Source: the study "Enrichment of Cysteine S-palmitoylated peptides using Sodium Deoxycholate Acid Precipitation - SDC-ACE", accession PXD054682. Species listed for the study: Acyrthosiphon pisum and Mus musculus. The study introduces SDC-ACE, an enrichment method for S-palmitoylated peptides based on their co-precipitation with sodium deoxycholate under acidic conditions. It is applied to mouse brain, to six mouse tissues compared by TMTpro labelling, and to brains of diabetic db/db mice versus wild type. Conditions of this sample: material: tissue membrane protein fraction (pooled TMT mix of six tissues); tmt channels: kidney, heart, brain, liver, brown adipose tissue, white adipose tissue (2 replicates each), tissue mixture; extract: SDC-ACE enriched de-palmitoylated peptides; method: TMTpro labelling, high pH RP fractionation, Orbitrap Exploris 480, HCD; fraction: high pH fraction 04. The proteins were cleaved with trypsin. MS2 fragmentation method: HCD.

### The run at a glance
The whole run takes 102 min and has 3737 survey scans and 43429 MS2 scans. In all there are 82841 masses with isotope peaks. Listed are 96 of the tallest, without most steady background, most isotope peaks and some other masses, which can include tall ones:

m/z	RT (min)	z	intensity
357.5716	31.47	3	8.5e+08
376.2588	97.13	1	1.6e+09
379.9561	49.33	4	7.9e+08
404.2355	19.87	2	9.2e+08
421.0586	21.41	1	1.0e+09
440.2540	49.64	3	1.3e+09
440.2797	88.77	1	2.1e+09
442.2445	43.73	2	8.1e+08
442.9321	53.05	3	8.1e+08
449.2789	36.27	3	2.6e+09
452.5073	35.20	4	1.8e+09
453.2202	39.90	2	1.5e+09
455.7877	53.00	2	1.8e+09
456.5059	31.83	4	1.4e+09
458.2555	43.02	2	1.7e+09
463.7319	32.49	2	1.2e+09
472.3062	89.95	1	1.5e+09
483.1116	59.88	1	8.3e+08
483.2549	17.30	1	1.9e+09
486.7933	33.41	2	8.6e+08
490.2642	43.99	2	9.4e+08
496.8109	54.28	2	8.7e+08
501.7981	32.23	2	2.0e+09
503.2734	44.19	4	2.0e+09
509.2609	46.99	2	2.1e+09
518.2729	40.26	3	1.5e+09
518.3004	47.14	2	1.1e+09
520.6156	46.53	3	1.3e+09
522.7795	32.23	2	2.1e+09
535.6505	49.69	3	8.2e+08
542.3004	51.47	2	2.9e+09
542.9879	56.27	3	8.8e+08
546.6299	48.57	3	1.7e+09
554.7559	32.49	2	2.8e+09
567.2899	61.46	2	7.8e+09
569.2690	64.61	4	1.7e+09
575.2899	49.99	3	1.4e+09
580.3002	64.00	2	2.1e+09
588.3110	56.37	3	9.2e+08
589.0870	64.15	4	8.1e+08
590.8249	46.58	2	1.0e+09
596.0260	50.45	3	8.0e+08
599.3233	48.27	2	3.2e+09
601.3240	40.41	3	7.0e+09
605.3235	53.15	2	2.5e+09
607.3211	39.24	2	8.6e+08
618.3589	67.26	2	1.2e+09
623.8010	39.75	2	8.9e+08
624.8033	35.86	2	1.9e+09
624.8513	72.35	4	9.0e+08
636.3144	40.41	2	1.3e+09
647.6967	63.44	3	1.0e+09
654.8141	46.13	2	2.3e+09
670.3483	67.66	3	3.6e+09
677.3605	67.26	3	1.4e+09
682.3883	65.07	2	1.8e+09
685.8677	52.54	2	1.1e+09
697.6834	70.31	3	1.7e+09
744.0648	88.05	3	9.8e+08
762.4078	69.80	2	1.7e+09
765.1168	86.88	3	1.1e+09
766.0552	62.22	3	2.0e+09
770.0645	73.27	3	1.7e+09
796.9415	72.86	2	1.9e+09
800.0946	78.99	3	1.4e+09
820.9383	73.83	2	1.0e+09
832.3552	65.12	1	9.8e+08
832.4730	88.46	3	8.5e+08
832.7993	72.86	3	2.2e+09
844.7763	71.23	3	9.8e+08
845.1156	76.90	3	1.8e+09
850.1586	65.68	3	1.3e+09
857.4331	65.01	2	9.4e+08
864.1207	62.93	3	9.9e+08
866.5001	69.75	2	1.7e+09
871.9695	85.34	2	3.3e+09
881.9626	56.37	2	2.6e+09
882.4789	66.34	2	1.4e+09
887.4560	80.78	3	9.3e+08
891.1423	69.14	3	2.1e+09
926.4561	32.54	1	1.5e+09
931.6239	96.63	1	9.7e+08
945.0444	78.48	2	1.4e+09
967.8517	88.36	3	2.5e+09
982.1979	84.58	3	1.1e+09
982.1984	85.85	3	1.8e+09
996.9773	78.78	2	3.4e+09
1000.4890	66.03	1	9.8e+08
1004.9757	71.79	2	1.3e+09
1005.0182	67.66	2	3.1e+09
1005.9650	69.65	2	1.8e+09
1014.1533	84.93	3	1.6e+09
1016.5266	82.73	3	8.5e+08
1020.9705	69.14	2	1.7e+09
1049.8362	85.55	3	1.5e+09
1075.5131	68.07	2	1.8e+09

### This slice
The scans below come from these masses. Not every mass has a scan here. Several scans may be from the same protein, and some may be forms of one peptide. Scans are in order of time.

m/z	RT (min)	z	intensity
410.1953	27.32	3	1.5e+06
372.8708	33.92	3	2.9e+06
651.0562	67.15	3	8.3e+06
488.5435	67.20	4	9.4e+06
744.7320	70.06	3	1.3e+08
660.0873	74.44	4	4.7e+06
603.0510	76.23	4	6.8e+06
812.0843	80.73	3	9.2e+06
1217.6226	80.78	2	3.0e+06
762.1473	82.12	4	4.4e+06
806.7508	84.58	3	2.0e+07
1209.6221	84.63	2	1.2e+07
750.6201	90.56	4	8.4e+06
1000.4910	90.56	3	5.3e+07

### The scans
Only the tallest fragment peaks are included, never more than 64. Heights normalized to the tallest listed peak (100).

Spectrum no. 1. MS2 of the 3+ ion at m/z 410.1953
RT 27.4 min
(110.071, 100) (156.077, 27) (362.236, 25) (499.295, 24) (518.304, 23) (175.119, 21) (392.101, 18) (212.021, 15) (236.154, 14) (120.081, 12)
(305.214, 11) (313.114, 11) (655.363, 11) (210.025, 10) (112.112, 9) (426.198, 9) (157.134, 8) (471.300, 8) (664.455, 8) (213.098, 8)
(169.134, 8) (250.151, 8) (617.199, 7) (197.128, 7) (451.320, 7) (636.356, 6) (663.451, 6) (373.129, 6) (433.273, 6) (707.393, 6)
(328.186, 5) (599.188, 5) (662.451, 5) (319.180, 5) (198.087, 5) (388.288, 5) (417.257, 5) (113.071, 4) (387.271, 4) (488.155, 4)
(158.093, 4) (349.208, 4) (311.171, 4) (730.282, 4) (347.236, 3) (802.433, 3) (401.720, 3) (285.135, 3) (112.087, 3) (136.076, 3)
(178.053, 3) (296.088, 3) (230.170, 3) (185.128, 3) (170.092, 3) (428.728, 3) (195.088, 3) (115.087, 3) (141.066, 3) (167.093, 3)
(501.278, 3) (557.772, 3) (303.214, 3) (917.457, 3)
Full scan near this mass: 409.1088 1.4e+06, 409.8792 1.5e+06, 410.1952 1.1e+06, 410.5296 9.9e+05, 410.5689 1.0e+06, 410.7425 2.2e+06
Peak assignments:
156.08 → y(1)
213.10 → y(2)
373.13 → y(3)
488.16 → y(4)
617.20 → y(5)
730.28 → y(6)
362.24 → b(1)
499.30 → b(2)
250.15 → b(2)++
428.73 → b(5)++
195.09 → y(2)-H2O
599.19 → y(5)-H2O
471.30 → a(2)
110.07 → H immonium
305.21 → tag ion
Potential peptides:
#1 (+304.21)-GHIEDC(+57.02)GH (near certain)
Source protein: Bifunctional epoxide hydrolase 2 (Ephx2, P34914)

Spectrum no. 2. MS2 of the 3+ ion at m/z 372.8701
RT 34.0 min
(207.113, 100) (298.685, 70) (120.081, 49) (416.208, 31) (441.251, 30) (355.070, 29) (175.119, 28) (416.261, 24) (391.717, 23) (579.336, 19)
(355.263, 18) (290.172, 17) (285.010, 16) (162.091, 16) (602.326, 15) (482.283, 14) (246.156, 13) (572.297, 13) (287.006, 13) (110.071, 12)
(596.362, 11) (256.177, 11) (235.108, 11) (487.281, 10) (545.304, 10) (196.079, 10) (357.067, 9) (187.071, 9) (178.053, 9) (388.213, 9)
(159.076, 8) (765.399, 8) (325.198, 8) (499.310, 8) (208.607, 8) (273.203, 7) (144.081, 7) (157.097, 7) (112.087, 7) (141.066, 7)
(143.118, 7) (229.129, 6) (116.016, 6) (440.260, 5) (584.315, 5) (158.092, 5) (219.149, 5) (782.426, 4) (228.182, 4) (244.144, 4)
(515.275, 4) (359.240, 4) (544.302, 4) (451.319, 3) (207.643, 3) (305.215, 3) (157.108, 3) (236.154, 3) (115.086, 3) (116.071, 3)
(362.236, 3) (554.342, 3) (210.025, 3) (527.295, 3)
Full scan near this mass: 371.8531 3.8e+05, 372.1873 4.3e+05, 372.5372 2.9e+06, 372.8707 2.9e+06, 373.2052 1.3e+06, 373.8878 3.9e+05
Peak assignments:
175.12 → y(1)
246.16 → y(2)
359.24 → y(3)
416.26 → y(4)
545.30 → y(5)
602.33 → y(6)
256.18 → b(2)
416.21 → b(3)
208.61 → b(3)++
515.28 → b(4)
572.30 → b(5)
157.11 → y(1)-H2O
158.09 → y(1)-NH3
229.13 → y(2)-NH3
527.30 → y(5)-H2O
584.32 → y(6)-H2O
120.08 → b(2)-NH3++
228.18 → a(2)
388.21 → a(3)
487.28 → a(4)
544.30 → a(5)
112.09 → R-NH3 immonium
Potential peptides:
#1 RVC(+57.02)VGEGLAR (near certain)
Source protein: Cytochrome P450 2E1 (Cyp2e1, Q05421)

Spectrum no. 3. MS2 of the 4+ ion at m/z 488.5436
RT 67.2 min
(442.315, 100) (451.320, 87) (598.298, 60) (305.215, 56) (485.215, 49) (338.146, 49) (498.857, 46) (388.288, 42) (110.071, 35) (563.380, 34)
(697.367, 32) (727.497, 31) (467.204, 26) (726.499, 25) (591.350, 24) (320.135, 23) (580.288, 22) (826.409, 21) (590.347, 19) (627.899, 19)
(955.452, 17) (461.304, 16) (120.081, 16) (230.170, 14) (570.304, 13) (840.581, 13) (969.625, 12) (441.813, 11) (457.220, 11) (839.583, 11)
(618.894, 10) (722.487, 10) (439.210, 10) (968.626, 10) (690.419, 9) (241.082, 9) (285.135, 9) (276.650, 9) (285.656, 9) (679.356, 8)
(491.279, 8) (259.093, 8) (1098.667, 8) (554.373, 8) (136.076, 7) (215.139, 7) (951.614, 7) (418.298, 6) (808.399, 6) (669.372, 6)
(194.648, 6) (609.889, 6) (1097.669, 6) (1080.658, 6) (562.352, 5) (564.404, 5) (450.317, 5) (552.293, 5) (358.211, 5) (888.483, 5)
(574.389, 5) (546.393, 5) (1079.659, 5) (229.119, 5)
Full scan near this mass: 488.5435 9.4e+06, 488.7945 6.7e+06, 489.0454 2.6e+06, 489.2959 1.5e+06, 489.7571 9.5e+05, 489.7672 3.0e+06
Peak assignments:
451.32 → y(1)
442.32 → y(2)++
498.86 → y(3)++
563.38 → y(4)++
627.90 → y(5)++
338.15 → b(3)
485.22 → b(4)
598.30 → b(5)
697.37 → b(6)
826.41 → b(7)
955.45 → b(8)
554.37 → y(4)-H2O++
618.89 → y(5)-H2O++
320.14 → b(3)-H2O
467.20 → b(4)-H2O
580.29 → b(5)-H2O
679.36 → b(6)-H2O
808.40 → b(7)-H2O
457.22 → a(4)
570.30 → a(5)
669.37 → a(6)
229.12 → int(VE)
241.08 → int(EE-H2O)
259.09 → int(EE)
285.14 → int(HF)
546.39 → int(LK(+304.21))
110.07 → H immonium
120.08 → F immonium
305.22 → tag ion
Potential peptides:
#1 EAHFLVEELK(+304.21)K(+304.21) (near certain)
Source protein: Cytochrome P450 2E1 (Cyp2e1, Q05421)

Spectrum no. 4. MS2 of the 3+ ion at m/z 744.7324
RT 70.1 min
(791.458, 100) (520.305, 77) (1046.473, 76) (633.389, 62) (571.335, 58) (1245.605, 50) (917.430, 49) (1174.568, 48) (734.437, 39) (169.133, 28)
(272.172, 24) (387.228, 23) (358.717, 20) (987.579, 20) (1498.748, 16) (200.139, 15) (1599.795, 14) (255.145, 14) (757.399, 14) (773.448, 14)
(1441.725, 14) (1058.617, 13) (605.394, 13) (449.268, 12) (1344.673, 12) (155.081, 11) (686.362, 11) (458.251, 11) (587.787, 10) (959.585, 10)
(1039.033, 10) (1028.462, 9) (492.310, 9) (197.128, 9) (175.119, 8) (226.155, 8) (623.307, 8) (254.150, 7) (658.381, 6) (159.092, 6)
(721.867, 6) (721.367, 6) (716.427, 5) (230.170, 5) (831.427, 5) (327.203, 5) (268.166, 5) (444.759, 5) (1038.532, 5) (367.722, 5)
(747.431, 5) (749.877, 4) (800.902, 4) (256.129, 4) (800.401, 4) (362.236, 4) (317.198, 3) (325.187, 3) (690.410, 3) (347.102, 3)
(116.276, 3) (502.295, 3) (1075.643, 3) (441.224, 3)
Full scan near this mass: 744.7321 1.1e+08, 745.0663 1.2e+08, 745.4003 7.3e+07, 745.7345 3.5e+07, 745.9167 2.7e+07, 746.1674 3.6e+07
Peak assignments:
175.12 → y(1)
272.17 → y(2)
458.25 → y(3)
571.34 → y(4)
686.36 → y(5)
757.40 → y(6)
917.43 → y(7)
1046.47 → y(8)
658.38 → b(11)++
831.43 → b(14)++
255.15 → y(2)-NH3
441.22 → y(3)-NH3
1028.46 → y(8)-H2O
254.15 → int(GPV)
256.13 → int(TGP)
268.17 → int(PVA)
325.19 → int(GPVA)
347.10 → int(C(+57.02)AD)
633.39 → int(AK(+304.21)E)
159.09 → W immonium
Potential peptides:
#1 GSAITGPVAK(+304.21)EC(+57.02)ADLWPR (very likely)
Source protein: Large ribosomal subunit protein uL14 (Rpl23, P62830)

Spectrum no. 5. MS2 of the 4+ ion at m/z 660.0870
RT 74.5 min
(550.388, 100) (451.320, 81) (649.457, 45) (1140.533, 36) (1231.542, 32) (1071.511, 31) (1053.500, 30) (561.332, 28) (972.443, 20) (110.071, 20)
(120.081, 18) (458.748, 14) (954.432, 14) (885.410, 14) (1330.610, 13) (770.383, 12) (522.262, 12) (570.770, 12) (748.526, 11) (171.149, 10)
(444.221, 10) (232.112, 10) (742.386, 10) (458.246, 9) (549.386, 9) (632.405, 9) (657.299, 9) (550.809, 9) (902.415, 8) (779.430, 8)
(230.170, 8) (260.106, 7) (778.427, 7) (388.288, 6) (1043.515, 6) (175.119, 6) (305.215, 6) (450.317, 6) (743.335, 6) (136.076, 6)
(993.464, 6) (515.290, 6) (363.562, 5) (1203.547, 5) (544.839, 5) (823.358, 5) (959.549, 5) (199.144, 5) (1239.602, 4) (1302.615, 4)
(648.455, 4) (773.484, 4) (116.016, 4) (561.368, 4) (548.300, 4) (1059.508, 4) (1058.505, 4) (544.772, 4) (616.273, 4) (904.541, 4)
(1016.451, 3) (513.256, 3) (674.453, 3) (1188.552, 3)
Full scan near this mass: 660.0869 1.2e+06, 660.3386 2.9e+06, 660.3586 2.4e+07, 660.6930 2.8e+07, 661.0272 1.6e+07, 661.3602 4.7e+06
Peak assignments:
175.12 → y(1)
743.34 → y(5)
1016.45 → y(7)
544.84 → b(4)++
363.56 → b(4)+++
110.07 → H immonium
120.08 → F immonium
136.08 → Y immonium
305.22 → tag ion
Potential peptides:
#1 (+304.21)-K(+304.21)VHDFEEQC(+57.02)IEEYFR (long shot)
Source protein: Transient receptor potential cation channel subfamily M member 3 (Trpm3, J9SQF3), if the peptide is right

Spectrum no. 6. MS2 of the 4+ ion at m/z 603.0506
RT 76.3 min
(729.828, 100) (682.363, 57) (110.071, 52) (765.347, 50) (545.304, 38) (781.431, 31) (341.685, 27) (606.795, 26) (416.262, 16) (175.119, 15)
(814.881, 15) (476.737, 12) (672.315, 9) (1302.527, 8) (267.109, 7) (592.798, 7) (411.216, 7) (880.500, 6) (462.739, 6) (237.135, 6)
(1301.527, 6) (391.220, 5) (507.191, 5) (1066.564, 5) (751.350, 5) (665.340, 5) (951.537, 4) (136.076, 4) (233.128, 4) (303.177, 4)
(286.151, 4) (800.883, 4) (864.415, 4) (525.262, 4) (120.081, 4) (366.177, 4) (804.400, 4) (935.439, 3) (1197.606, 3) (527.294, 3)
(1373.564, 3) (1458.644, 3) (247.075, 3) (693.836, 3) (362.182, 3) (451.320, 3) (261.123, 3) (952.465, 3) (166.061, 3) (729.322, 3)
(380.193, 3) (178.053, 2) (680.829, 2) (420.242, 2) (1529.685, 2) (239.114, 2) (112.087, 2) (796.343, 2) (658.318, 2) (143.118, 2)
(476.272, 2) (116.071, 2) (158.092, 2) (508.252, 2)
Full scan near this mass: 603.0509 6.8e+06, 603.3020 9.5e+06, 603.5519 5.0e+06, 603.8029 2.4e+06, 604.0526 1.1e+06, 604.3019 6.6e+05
Peak assignments:
175.12 → y(1)
303.18 → y(2)
416.26 → y(3)
545.30 → y(4)
682.36 → y(5)
341.69 → y(5)++
781.43 → y(6)
391.22 → y(6)++
880.50 → y(7)
951.54 → y(8)
476.27 → y(8)++
1066.56 → y(9)
1197.61 → y(10)
420.24 → b(1)
411.22 → b(4)++
952.47 → b(5)
476.74 → b(5)++
525.26 → b(6)++
606.80 → b(7)++
672.32 → b(8)++
1458.64 → b(9)
729.83 → b(9)++
1529.69 → b(10)
765.35 → b(10)++
814.88 → b(11)++
864.42 → b(12)++
158.09 → y(1)-NH3
286.15 → y(2)-NH3
527.29 → y(4)-H2O
665.34 → y(5)-NH3
804.40 → b(4)-NH3
935.44 → b(5)-NH3
233.13 → int(PY-CO)
237.14 → int(VH)
239.11 → int(HE-CO)
247.08 → int(MD)
261.12 → int(PY)
267.11 → int(HE)
362.18 → int(HEI-H2O)
366.18 → int(VHE)
380.19 → int(HEI)
507.19 → int(PYMD)
508.25 → int(HEIQ)
110.07 → H immonium
112.09 → R-NH3 immonium
136.08 → Y immonium
Potential peptides:
#1 (+304.21)-DRMNMPYMDAVVHEIQR (near certain)
Source protein: Cytochrome P450 2E1 (Cyp2e1, Q05421)

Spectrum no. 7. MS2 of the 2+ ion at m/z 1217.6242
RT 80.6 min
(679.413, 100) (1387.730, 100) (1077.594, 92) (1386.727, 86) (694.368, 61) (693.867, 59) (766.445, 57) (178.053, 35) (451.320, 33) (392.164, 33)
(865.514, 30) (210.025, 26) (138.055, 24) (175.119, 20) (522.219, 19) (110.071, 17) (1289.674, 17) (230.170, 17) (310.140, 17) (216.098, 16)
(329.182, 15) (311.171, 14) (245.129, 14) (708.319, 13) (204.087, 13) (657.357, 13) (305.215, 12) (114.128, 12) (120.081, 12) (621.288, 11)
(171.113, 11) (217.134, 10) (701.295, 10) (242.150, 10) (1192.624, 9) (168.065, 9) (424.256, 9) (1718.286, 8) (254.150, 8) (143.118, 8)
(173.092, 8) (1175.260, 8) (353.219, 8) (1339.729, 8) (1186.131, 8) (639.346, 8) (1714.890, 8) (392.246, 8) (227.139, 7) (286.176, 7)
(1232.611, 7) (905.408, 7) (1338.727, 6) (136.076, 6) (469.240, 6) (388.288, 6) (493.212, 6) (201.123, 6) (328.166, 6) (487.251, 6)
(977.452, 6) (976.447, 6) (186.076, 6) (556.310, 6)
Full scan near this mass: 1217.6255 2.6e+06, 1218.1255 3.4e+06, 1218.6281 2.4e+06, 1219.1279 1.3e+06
Peak assignments:
451.32 → y(1)
679.41 → y(3)
766.45 → y(4)
865.51 → y(5)
1077.59 → y(7)
1192.62 → y(8)
1289.67 → y(9)
1386.73 → y(10)
693.87 → y(10)++
171.11 → b(2)
242.15 → b(3)
329.18 → b(4)
556.31 → b(6)
657.36 → b(7)
311.17 → b(4)-H2O
424.26 → b(5)-H2O
639.35 → b(7)-H2O
143.12 → a(2)
201.12 → int(SL)
216.10 → int(NT)
217.13 → int(PF-CO)
245.13 → int(PF)
310.14 → int(PPD)
392.16 → int(PFM(+15.99))
493.21 → int(TPFM(+15.99))
522.22 → int(PPDPD)
621.29 → int(PPDPDV)
701.30 → int(PFM(+15.99)PPD)
120.08 → F immonium
305.22 → tag ion
694.37 → y(10)++ 13C
1387.73 → y(10) 13C
Potential peptides:
#1 AVASLNTPFM(+15.99)PPDPDVSPMK(+304.21) (very likely)
#2 AVASLNTP(+15.99)FMPPDPDVSPMK(+304.21) (long shot)
The doubt is over which residue is modified.
Source protein: Bifunctional epoxide hydrolase 2 (Ephx2, P34914)

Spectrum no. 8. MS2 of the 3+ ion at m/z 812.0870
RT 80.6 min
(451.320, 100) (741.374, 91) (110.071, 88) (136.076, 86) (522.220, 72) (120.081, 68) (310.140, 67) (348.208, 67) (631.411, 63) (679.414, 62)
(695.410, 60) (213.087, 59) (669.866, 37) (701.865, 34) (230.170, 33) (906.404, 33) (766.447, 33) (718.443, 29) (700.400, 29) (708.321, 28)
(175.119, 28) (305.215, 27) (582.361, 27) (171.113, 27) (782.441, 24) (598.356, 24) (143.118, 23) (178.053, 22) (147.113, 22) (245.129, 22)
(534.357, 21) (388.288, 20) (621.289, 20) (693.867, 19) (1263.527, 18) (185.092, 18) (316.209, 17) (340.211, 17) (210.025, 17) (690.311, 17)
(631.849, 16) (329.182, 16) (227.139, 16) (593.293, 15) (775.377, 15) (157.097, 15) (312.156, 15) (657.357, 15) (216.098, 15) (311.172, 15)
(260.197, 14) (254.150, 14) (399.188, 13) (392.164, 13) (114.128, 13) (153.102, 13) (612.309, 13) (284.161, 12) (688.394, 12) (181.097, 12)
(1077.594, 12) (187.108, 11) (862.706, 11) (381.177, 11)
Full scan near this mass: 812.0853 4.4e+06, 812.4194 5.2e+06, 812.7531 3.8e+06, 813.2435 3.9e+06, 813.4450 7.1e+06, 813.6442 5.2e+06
Same neutral mass as scan 7, in a different charge state and at about the same time. The peaks in common include that scan's b(2), b(4), b(7), y(1), y(3), y(4), y(7) and y(10)++.
Peak assignments:
451.32 → y(1)
582.36 → y(2)
679.41 → y(3)
340.21 → y(3)++
766.45 → y(4)
1077.59 → y(7)
693.87 → y(10)++
171.11 → b(2)
329.18 → b(4)
657.36 → b(7)
153.10 → b(2)-H2O
311.17 → b(4)-H2O
143.12 → a(2)
284.16 → int(VSP)
310.14 → int(PPD)
312.16 → int(PDV)
392.16 → int(PFM(+15.99))
399.19 → int(PDVS)
522.22 → int(PPDPD)
621.29 → int(PPDPDV)
120.08 → F immonium
305.22 → tag ion
Potential peptides:
#1 AVASLNTPFM(+15.99)PPDPDVSPMK(+304.21) (likely)
#2 AVASLNTP(+15.99)FMPPDPDVSPMK(+304.21) (long shot)
#3 AVASLNTPFMP(+15.99)PDPDVSPMK(+304.21) (long shot)
#4 AVASLNTPFMPP(+15.99)DPDVSPMK(+304.21) (long shot)
The doubt is over which residue is modified.
Source protein: Bifunctional epoxide hydrolase 2 (Ephx2, P34914)

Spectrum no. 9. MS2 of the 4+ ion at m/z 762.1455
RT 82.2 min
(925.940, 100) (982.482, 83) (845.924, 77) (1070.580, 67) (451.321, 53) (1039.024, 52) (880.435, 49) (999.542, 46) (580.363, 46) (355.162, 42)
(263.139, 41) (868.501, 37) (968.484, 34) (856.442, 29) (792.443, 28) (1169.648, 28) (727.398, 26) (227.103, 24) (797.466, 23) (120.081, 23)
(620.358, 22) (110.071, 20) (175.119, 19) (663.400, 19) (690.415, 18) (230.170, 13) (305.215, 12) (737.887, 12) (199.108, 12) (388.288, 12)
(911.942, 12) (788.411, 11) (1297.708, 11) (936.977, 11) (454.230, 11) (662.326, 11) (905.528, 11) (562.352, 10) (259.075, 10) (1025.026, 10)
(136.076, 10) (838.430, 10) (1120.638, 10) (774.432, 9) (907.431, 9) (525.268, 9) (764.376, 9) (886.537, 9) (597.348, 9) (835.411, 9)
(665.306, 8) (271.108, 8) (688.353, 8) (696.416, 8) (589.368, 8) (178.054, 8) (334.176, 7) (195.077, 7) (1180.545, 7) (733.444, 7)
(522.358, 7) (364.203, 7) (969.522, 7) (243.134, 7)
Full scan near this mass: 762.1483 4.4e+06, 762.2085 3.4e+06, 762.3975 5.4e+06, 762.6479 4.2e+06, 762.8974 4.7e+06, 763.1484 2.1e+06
Peak assignments:
451.32 → y(1)
580.36 → y(2)
727.40 → y(3)
364.20 → y(3)++
856.44 → y(4)
969.52 → y(5)
620.36 → b(3)
733.44 → b(4)
688.35 → b(9)++
737.89 → b(10)++
788.41 → b(11)++
845.92 → b(12)++
925.94 → b(13)++
982.48 → b(14)++
1039.02 → b(15)++
562.35 → y(2)-H2O
663.40 → y(3)-CH4SO
792.44 → y(4)-CH4SO
838.43 → y(4)-H2O
905.53 → y(5)-CH4SO
243.13 → int(IE)
305.22 → tag ion
Potential peptides:
#1 (+304.21)-SLDINC(+57.02)PRDVTDC(+57.02)LLIEM(+15.99)EK(+304.21) (near certain)
Source protein: Cytochrome P450 2E1 (Cyp2e1, Q05421)
Likely also present: (+304.21)-DTAGDASESALLK(+304.21)C(+57.02)IELSC(+57.02)GSVR, 4+, precursor 762.65. Ions: y(1) 175.12, y(6) 665.31, b(5) 764.38, b(6) 835.41, y(8) 907.43, y(10) 1180.55

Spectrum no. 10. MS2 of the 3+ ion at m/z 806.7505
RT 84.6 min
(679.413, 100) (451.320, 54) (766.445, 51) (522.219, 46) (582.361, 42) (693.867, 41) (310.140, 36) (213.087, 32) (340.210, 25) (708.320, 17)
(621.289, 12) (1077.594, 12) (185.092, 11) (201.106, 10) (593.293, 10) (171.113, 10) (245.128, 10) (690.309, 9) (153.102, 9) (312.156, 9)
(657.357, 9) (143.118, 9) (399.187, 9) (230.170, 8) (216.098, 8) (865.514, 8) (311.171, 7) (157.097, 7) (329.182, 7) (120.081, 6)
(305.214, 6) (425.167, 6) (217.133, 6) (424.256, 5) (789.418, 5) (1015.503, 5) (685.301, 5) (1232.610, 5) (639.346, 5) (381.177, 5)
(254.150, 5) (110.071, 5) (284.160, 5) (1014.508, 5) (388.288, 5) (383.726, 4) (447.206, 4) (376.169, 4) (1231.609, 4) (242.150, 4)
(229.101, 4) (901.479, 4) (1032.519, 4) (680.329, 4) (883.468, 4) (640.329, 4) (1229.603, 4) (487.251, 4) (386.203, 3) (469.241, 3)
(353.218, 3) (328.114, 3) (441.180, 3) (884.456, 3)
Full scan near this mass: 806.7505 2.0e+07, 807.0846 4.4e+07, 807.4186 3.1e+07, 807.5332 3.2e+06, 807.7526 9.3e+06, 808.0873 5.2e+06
Relative to scan 7, this peptide measures about 16.00 Da lighter. The peaks in common include scan 7's b(4), b(7), y(1), y(3), y(4), y(5), y(7) and y(10)++.
Peak assignments:
451.32 → y(1)
582.36 → y(2)
679.41 → y(3)
340.21 → y(3)++
766.45 → y(4)
383.73 → y(4)++
865.51 → y(5)
1077.59 → y(7)
693.87 → y(10)++
171.11 → b(2)
242.15 → b(3)
329.18 → b(4)
657.36 → b(7)
901.48 → b(9)
1032.52 → b(10)
153.10 → b(2)-H2O
311.17 → b(4)-H2O
424.26 → b(5)-H2O
639.35 → b(7)-H2O
640.33 → b(7)-NH3
883.47 → b(9)-H2O
884.46 → b(9)-NH3
1014.51 → b(10)-H2O
143.12 → a(2)
157.10 → int(SP-CO)
185.09 → int(SP)
201.11 → int(MP-CO)
213.09 → int(PD)
216.10 → int(NT)
217.13 → int(PF-CO)
229.10 → int(MP)
245.13 → int(PF)
284.16 → int(VSP)
310.14 → int(PPD)
312.16 → int(PDV)
328.11 → int(DPD)
376.17 → int(PFM)
386.20 → int(ASLN)
399.19 → int(PDVS)
425.17 → int(PDPD)
441.18 → int(MPPD)
522.22 → int(PPDPD)
621.29 → int(PPDPDV)
685.30 → int(PFMPPD)
120.08 → F immonium
305.21 → tag ion
1015.50 → b(10)-H2O 13C
Potential peptides:
#1 AVASLNTPFMPPDPDVSPMK(+304.21) (near certain)
Source protein: Bifunctional epoxide hydrolase 2 (Ephx2, P34914)

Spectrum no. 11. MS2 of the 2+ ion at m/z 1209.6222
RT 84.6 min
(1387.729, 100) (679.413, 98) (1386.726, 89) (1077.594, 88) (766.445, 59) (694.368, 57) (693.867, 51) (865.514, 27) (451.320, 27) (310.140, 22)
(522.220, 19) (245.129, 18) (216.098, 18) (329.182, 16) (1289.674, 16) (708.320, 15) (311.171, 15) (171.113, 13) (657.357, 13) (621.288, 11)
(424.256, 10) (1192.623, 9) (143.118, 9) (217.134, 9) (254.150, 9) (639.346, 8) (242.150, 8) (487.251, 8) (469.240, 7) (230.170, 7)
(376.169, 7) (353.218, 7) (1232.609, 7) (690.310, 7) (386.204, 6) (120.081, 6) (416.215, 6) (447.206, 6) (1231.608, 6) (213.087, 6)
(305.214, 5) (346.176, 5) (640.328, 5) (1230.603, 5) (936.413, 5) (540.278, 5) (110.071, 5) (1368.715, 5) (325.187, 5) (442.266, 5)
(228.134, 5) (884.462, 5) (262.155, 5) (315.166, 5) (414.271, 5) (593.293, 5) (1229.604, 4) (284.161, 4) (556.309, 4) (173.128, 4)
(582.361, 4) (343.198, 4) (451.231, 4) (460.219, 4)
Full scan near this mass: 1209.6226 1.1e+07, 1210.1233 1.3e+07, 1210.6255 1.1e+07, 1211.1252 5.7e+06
Same neutral mass as scan 10, in a different charge state and at about the same time. Shared peaks include scan 10's b(7), y(1), y(2), y(3), y(4), y(5), y(7) and y(10)++.
Peak assignments:
451.32 → y(1)
582.36 → y(2)
679.41 → y(3)
766.45 → y(4)
865.51 → y(5)
1077.59 → y(7)
1192.62 → y(8)
1289.67 → y(9)
1386.73 → y(10)
693.87 → y(10)++
171.11 → b(2)
242.15 → b(3)
329.18 → b(4)
442.27 → b(5)
556.31 → b(6)
657.36 → b(7)
1368.72 → y(10)-H2O
311.17 → b(4)-H2O
424.26 → b(5)-H2O
639.35 → b(7)-H2O
640.33 → b(7)-NH3
143.12 → a(2)
414.27 → a(5)
213.09 → int(PD)
216.10 → int(NT)
217.13 → int(PF-CO)
228.13 → int(LN)
245.13 → int(PF)
284.16 → int(VSP)
310.14 → int(PPD)
315.17 → int(SLN)
346.18 → int(TPF)
376.17 → int(PFM)
386.20 → int(ASLN)
416.22 → int(SLNT)
460.22 → int(NTPF)
522.22 → int(PPDPD)
621.29 → int(PPDPDV)
120.08 → F immonium
305.21 → tag ion
694.37 → y(10)++ 13C
1387.73 → y(10) 13C
Potential peptides:
#1 AVASLNTPFMPPDPDVSPMK(+304.21) (near certain)
Source protein: Bifunctional epoxide hydrolase 2 (Ephx2, P34914)

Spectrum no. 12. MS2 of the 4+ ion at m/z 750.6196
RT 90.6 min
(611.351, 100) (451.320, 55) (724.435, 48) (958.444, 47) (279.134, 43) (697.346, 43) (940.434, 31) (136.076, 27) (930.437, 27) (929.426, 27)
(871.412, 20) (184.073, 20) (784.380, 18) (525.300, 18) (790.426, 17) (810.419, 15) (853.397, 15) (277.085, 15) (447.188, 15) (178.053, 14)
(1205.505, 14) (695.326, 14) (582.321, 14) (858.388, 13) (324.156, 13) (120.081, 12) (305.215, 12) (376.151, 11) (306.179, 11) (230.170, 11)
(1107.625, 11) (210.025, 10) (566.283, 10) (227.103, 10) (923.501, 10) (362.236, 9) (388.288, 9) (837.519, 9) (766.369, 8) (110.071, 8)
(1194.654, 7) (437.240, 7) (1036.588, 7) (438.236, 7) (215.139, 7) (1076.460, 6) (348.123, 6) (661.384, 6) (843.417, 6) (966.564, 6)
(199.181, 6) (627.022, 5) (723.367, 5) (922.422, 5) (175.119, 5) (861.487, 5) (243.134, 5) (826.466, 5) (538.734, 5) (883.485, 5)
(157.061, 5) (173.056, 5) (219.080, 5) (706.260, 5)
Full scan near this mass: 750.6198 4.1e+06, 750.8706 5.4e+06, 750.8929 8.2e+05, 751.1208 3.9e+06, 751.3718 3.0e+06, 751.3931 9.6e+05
Peak assignments:
451.32 → y(1)
611.35 → y(2)
306.18 → y(2)++
724.44 → y(3)
837.52 → y(4)
966.56 → y(5)
362.24 → b(1)
525.30 → b(2)
582.32 → b(3)
697.35 → b(4)
784.38 → b(5)
871.41 → b(6)
958.44 → b(7)
766.37 → b(5)-H2O
853.40 → b(6)-H2O
940.43 → b(7)-H2O
843.42 → a(6)
173.06 → int(GD)
215.14 → int(EI-CO)
219.08 → int(AM(+15.99))
227.10 → int(PE)
243.13 → int(EI)
277.09 → int(M(+15.99)E)
324.16 → int(PPE)
348.12 → int(AM(+15.99)E)
437.24 → int(PPEI)
566.28 → int(PPEIE)
695.33 → int(PPEIEE)
136.08 → Y immonium
305.22 → tag ion
Potential peptides:
#1 (+304.21)-GYGDSSSPPEIEEYAM(+15.99)ELLC(+57.02)K(+304.21) (near certain)
Source protein: Bifunctional epoxide hydrolase 2 (Ephx2, P34914)

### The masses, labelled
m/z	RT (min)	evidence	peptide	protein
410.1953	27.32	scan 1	(+304.21)-GHIEDC(+57.02)GH	Ephx2
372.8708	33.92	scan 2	RVC(+57.02)VGEGLAR	Cyp2e1
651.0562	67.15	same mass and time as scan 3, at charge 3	EAHFLVEELK(+304.21)K(+304.21)	Cyp2e1
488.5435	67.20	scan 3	EAHFLVEELK(+304.21)K(+304.21)	Cyp2e1
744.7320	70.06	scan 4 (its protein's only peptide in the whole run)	GSAITGPVAK(+304.21)EC(+57.02)ADLWPR	Rpl23 (rests on one peptide)
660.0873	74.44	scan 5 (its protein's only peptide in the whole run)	(+304.21)-K(+304.21)VHDFEEQC(+57.02)IEEYFR (only a guess)	Trpm3, if the peptide is right (rests on one peptide)
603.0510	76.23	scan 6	(+304.21)-DRMNMPYMDAVVHEIQR	Cyp2e1
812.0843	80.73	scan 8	AVASLNTPFM(+15.99)PPDPDVSPMK(+304.21) (site uncertain)	Ephx2
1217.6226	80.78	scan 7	AVASLNTPFM(+15.99)PPDPDVSPMK(+304.21) (site uncertain)	Ephx2
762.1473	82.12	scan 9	(+304.21)-SLDINC(+57.02)PRDVTDC(+57.02)LLIEM(+15.99)EK(+304.21)	Cyp2e1
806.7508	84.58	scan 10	AVASLNTPFMPPDPDVSPMK(+304.21)	Ephx2
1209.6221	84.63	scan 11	AVASLNTPFMPPDPDVSPMK(+304.21)	Ephx2
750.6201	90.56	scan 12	(+304.21)-GYGDSSSPPEIEEYAM(+15.99)ELLC(+57.02)K(+304.21)	Ephx2
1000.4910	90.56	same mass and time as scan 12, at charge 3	(+304.21)-GYGDSSSPPEIEEYAM(+15.99)ELLC(+57.02)K(+304.21)	Ephx2

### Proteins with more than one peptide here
- Scans 1, 7, 8, 10, 11 and 12: 3 peptides of Bifunctional epoxide hydrolase 2 (Ephx2, P34914). These scans cover residues 293-313, 352-371 and 516-523 of its 554 residues.
- Scans 2, 3, 6 and 9: 4 peptides of Cytochrome P450 2E1 (Cyp2e1, Q05421). These scans cover residues 150-160, 256-275, 343-359 and 435-444 of its 493 residues.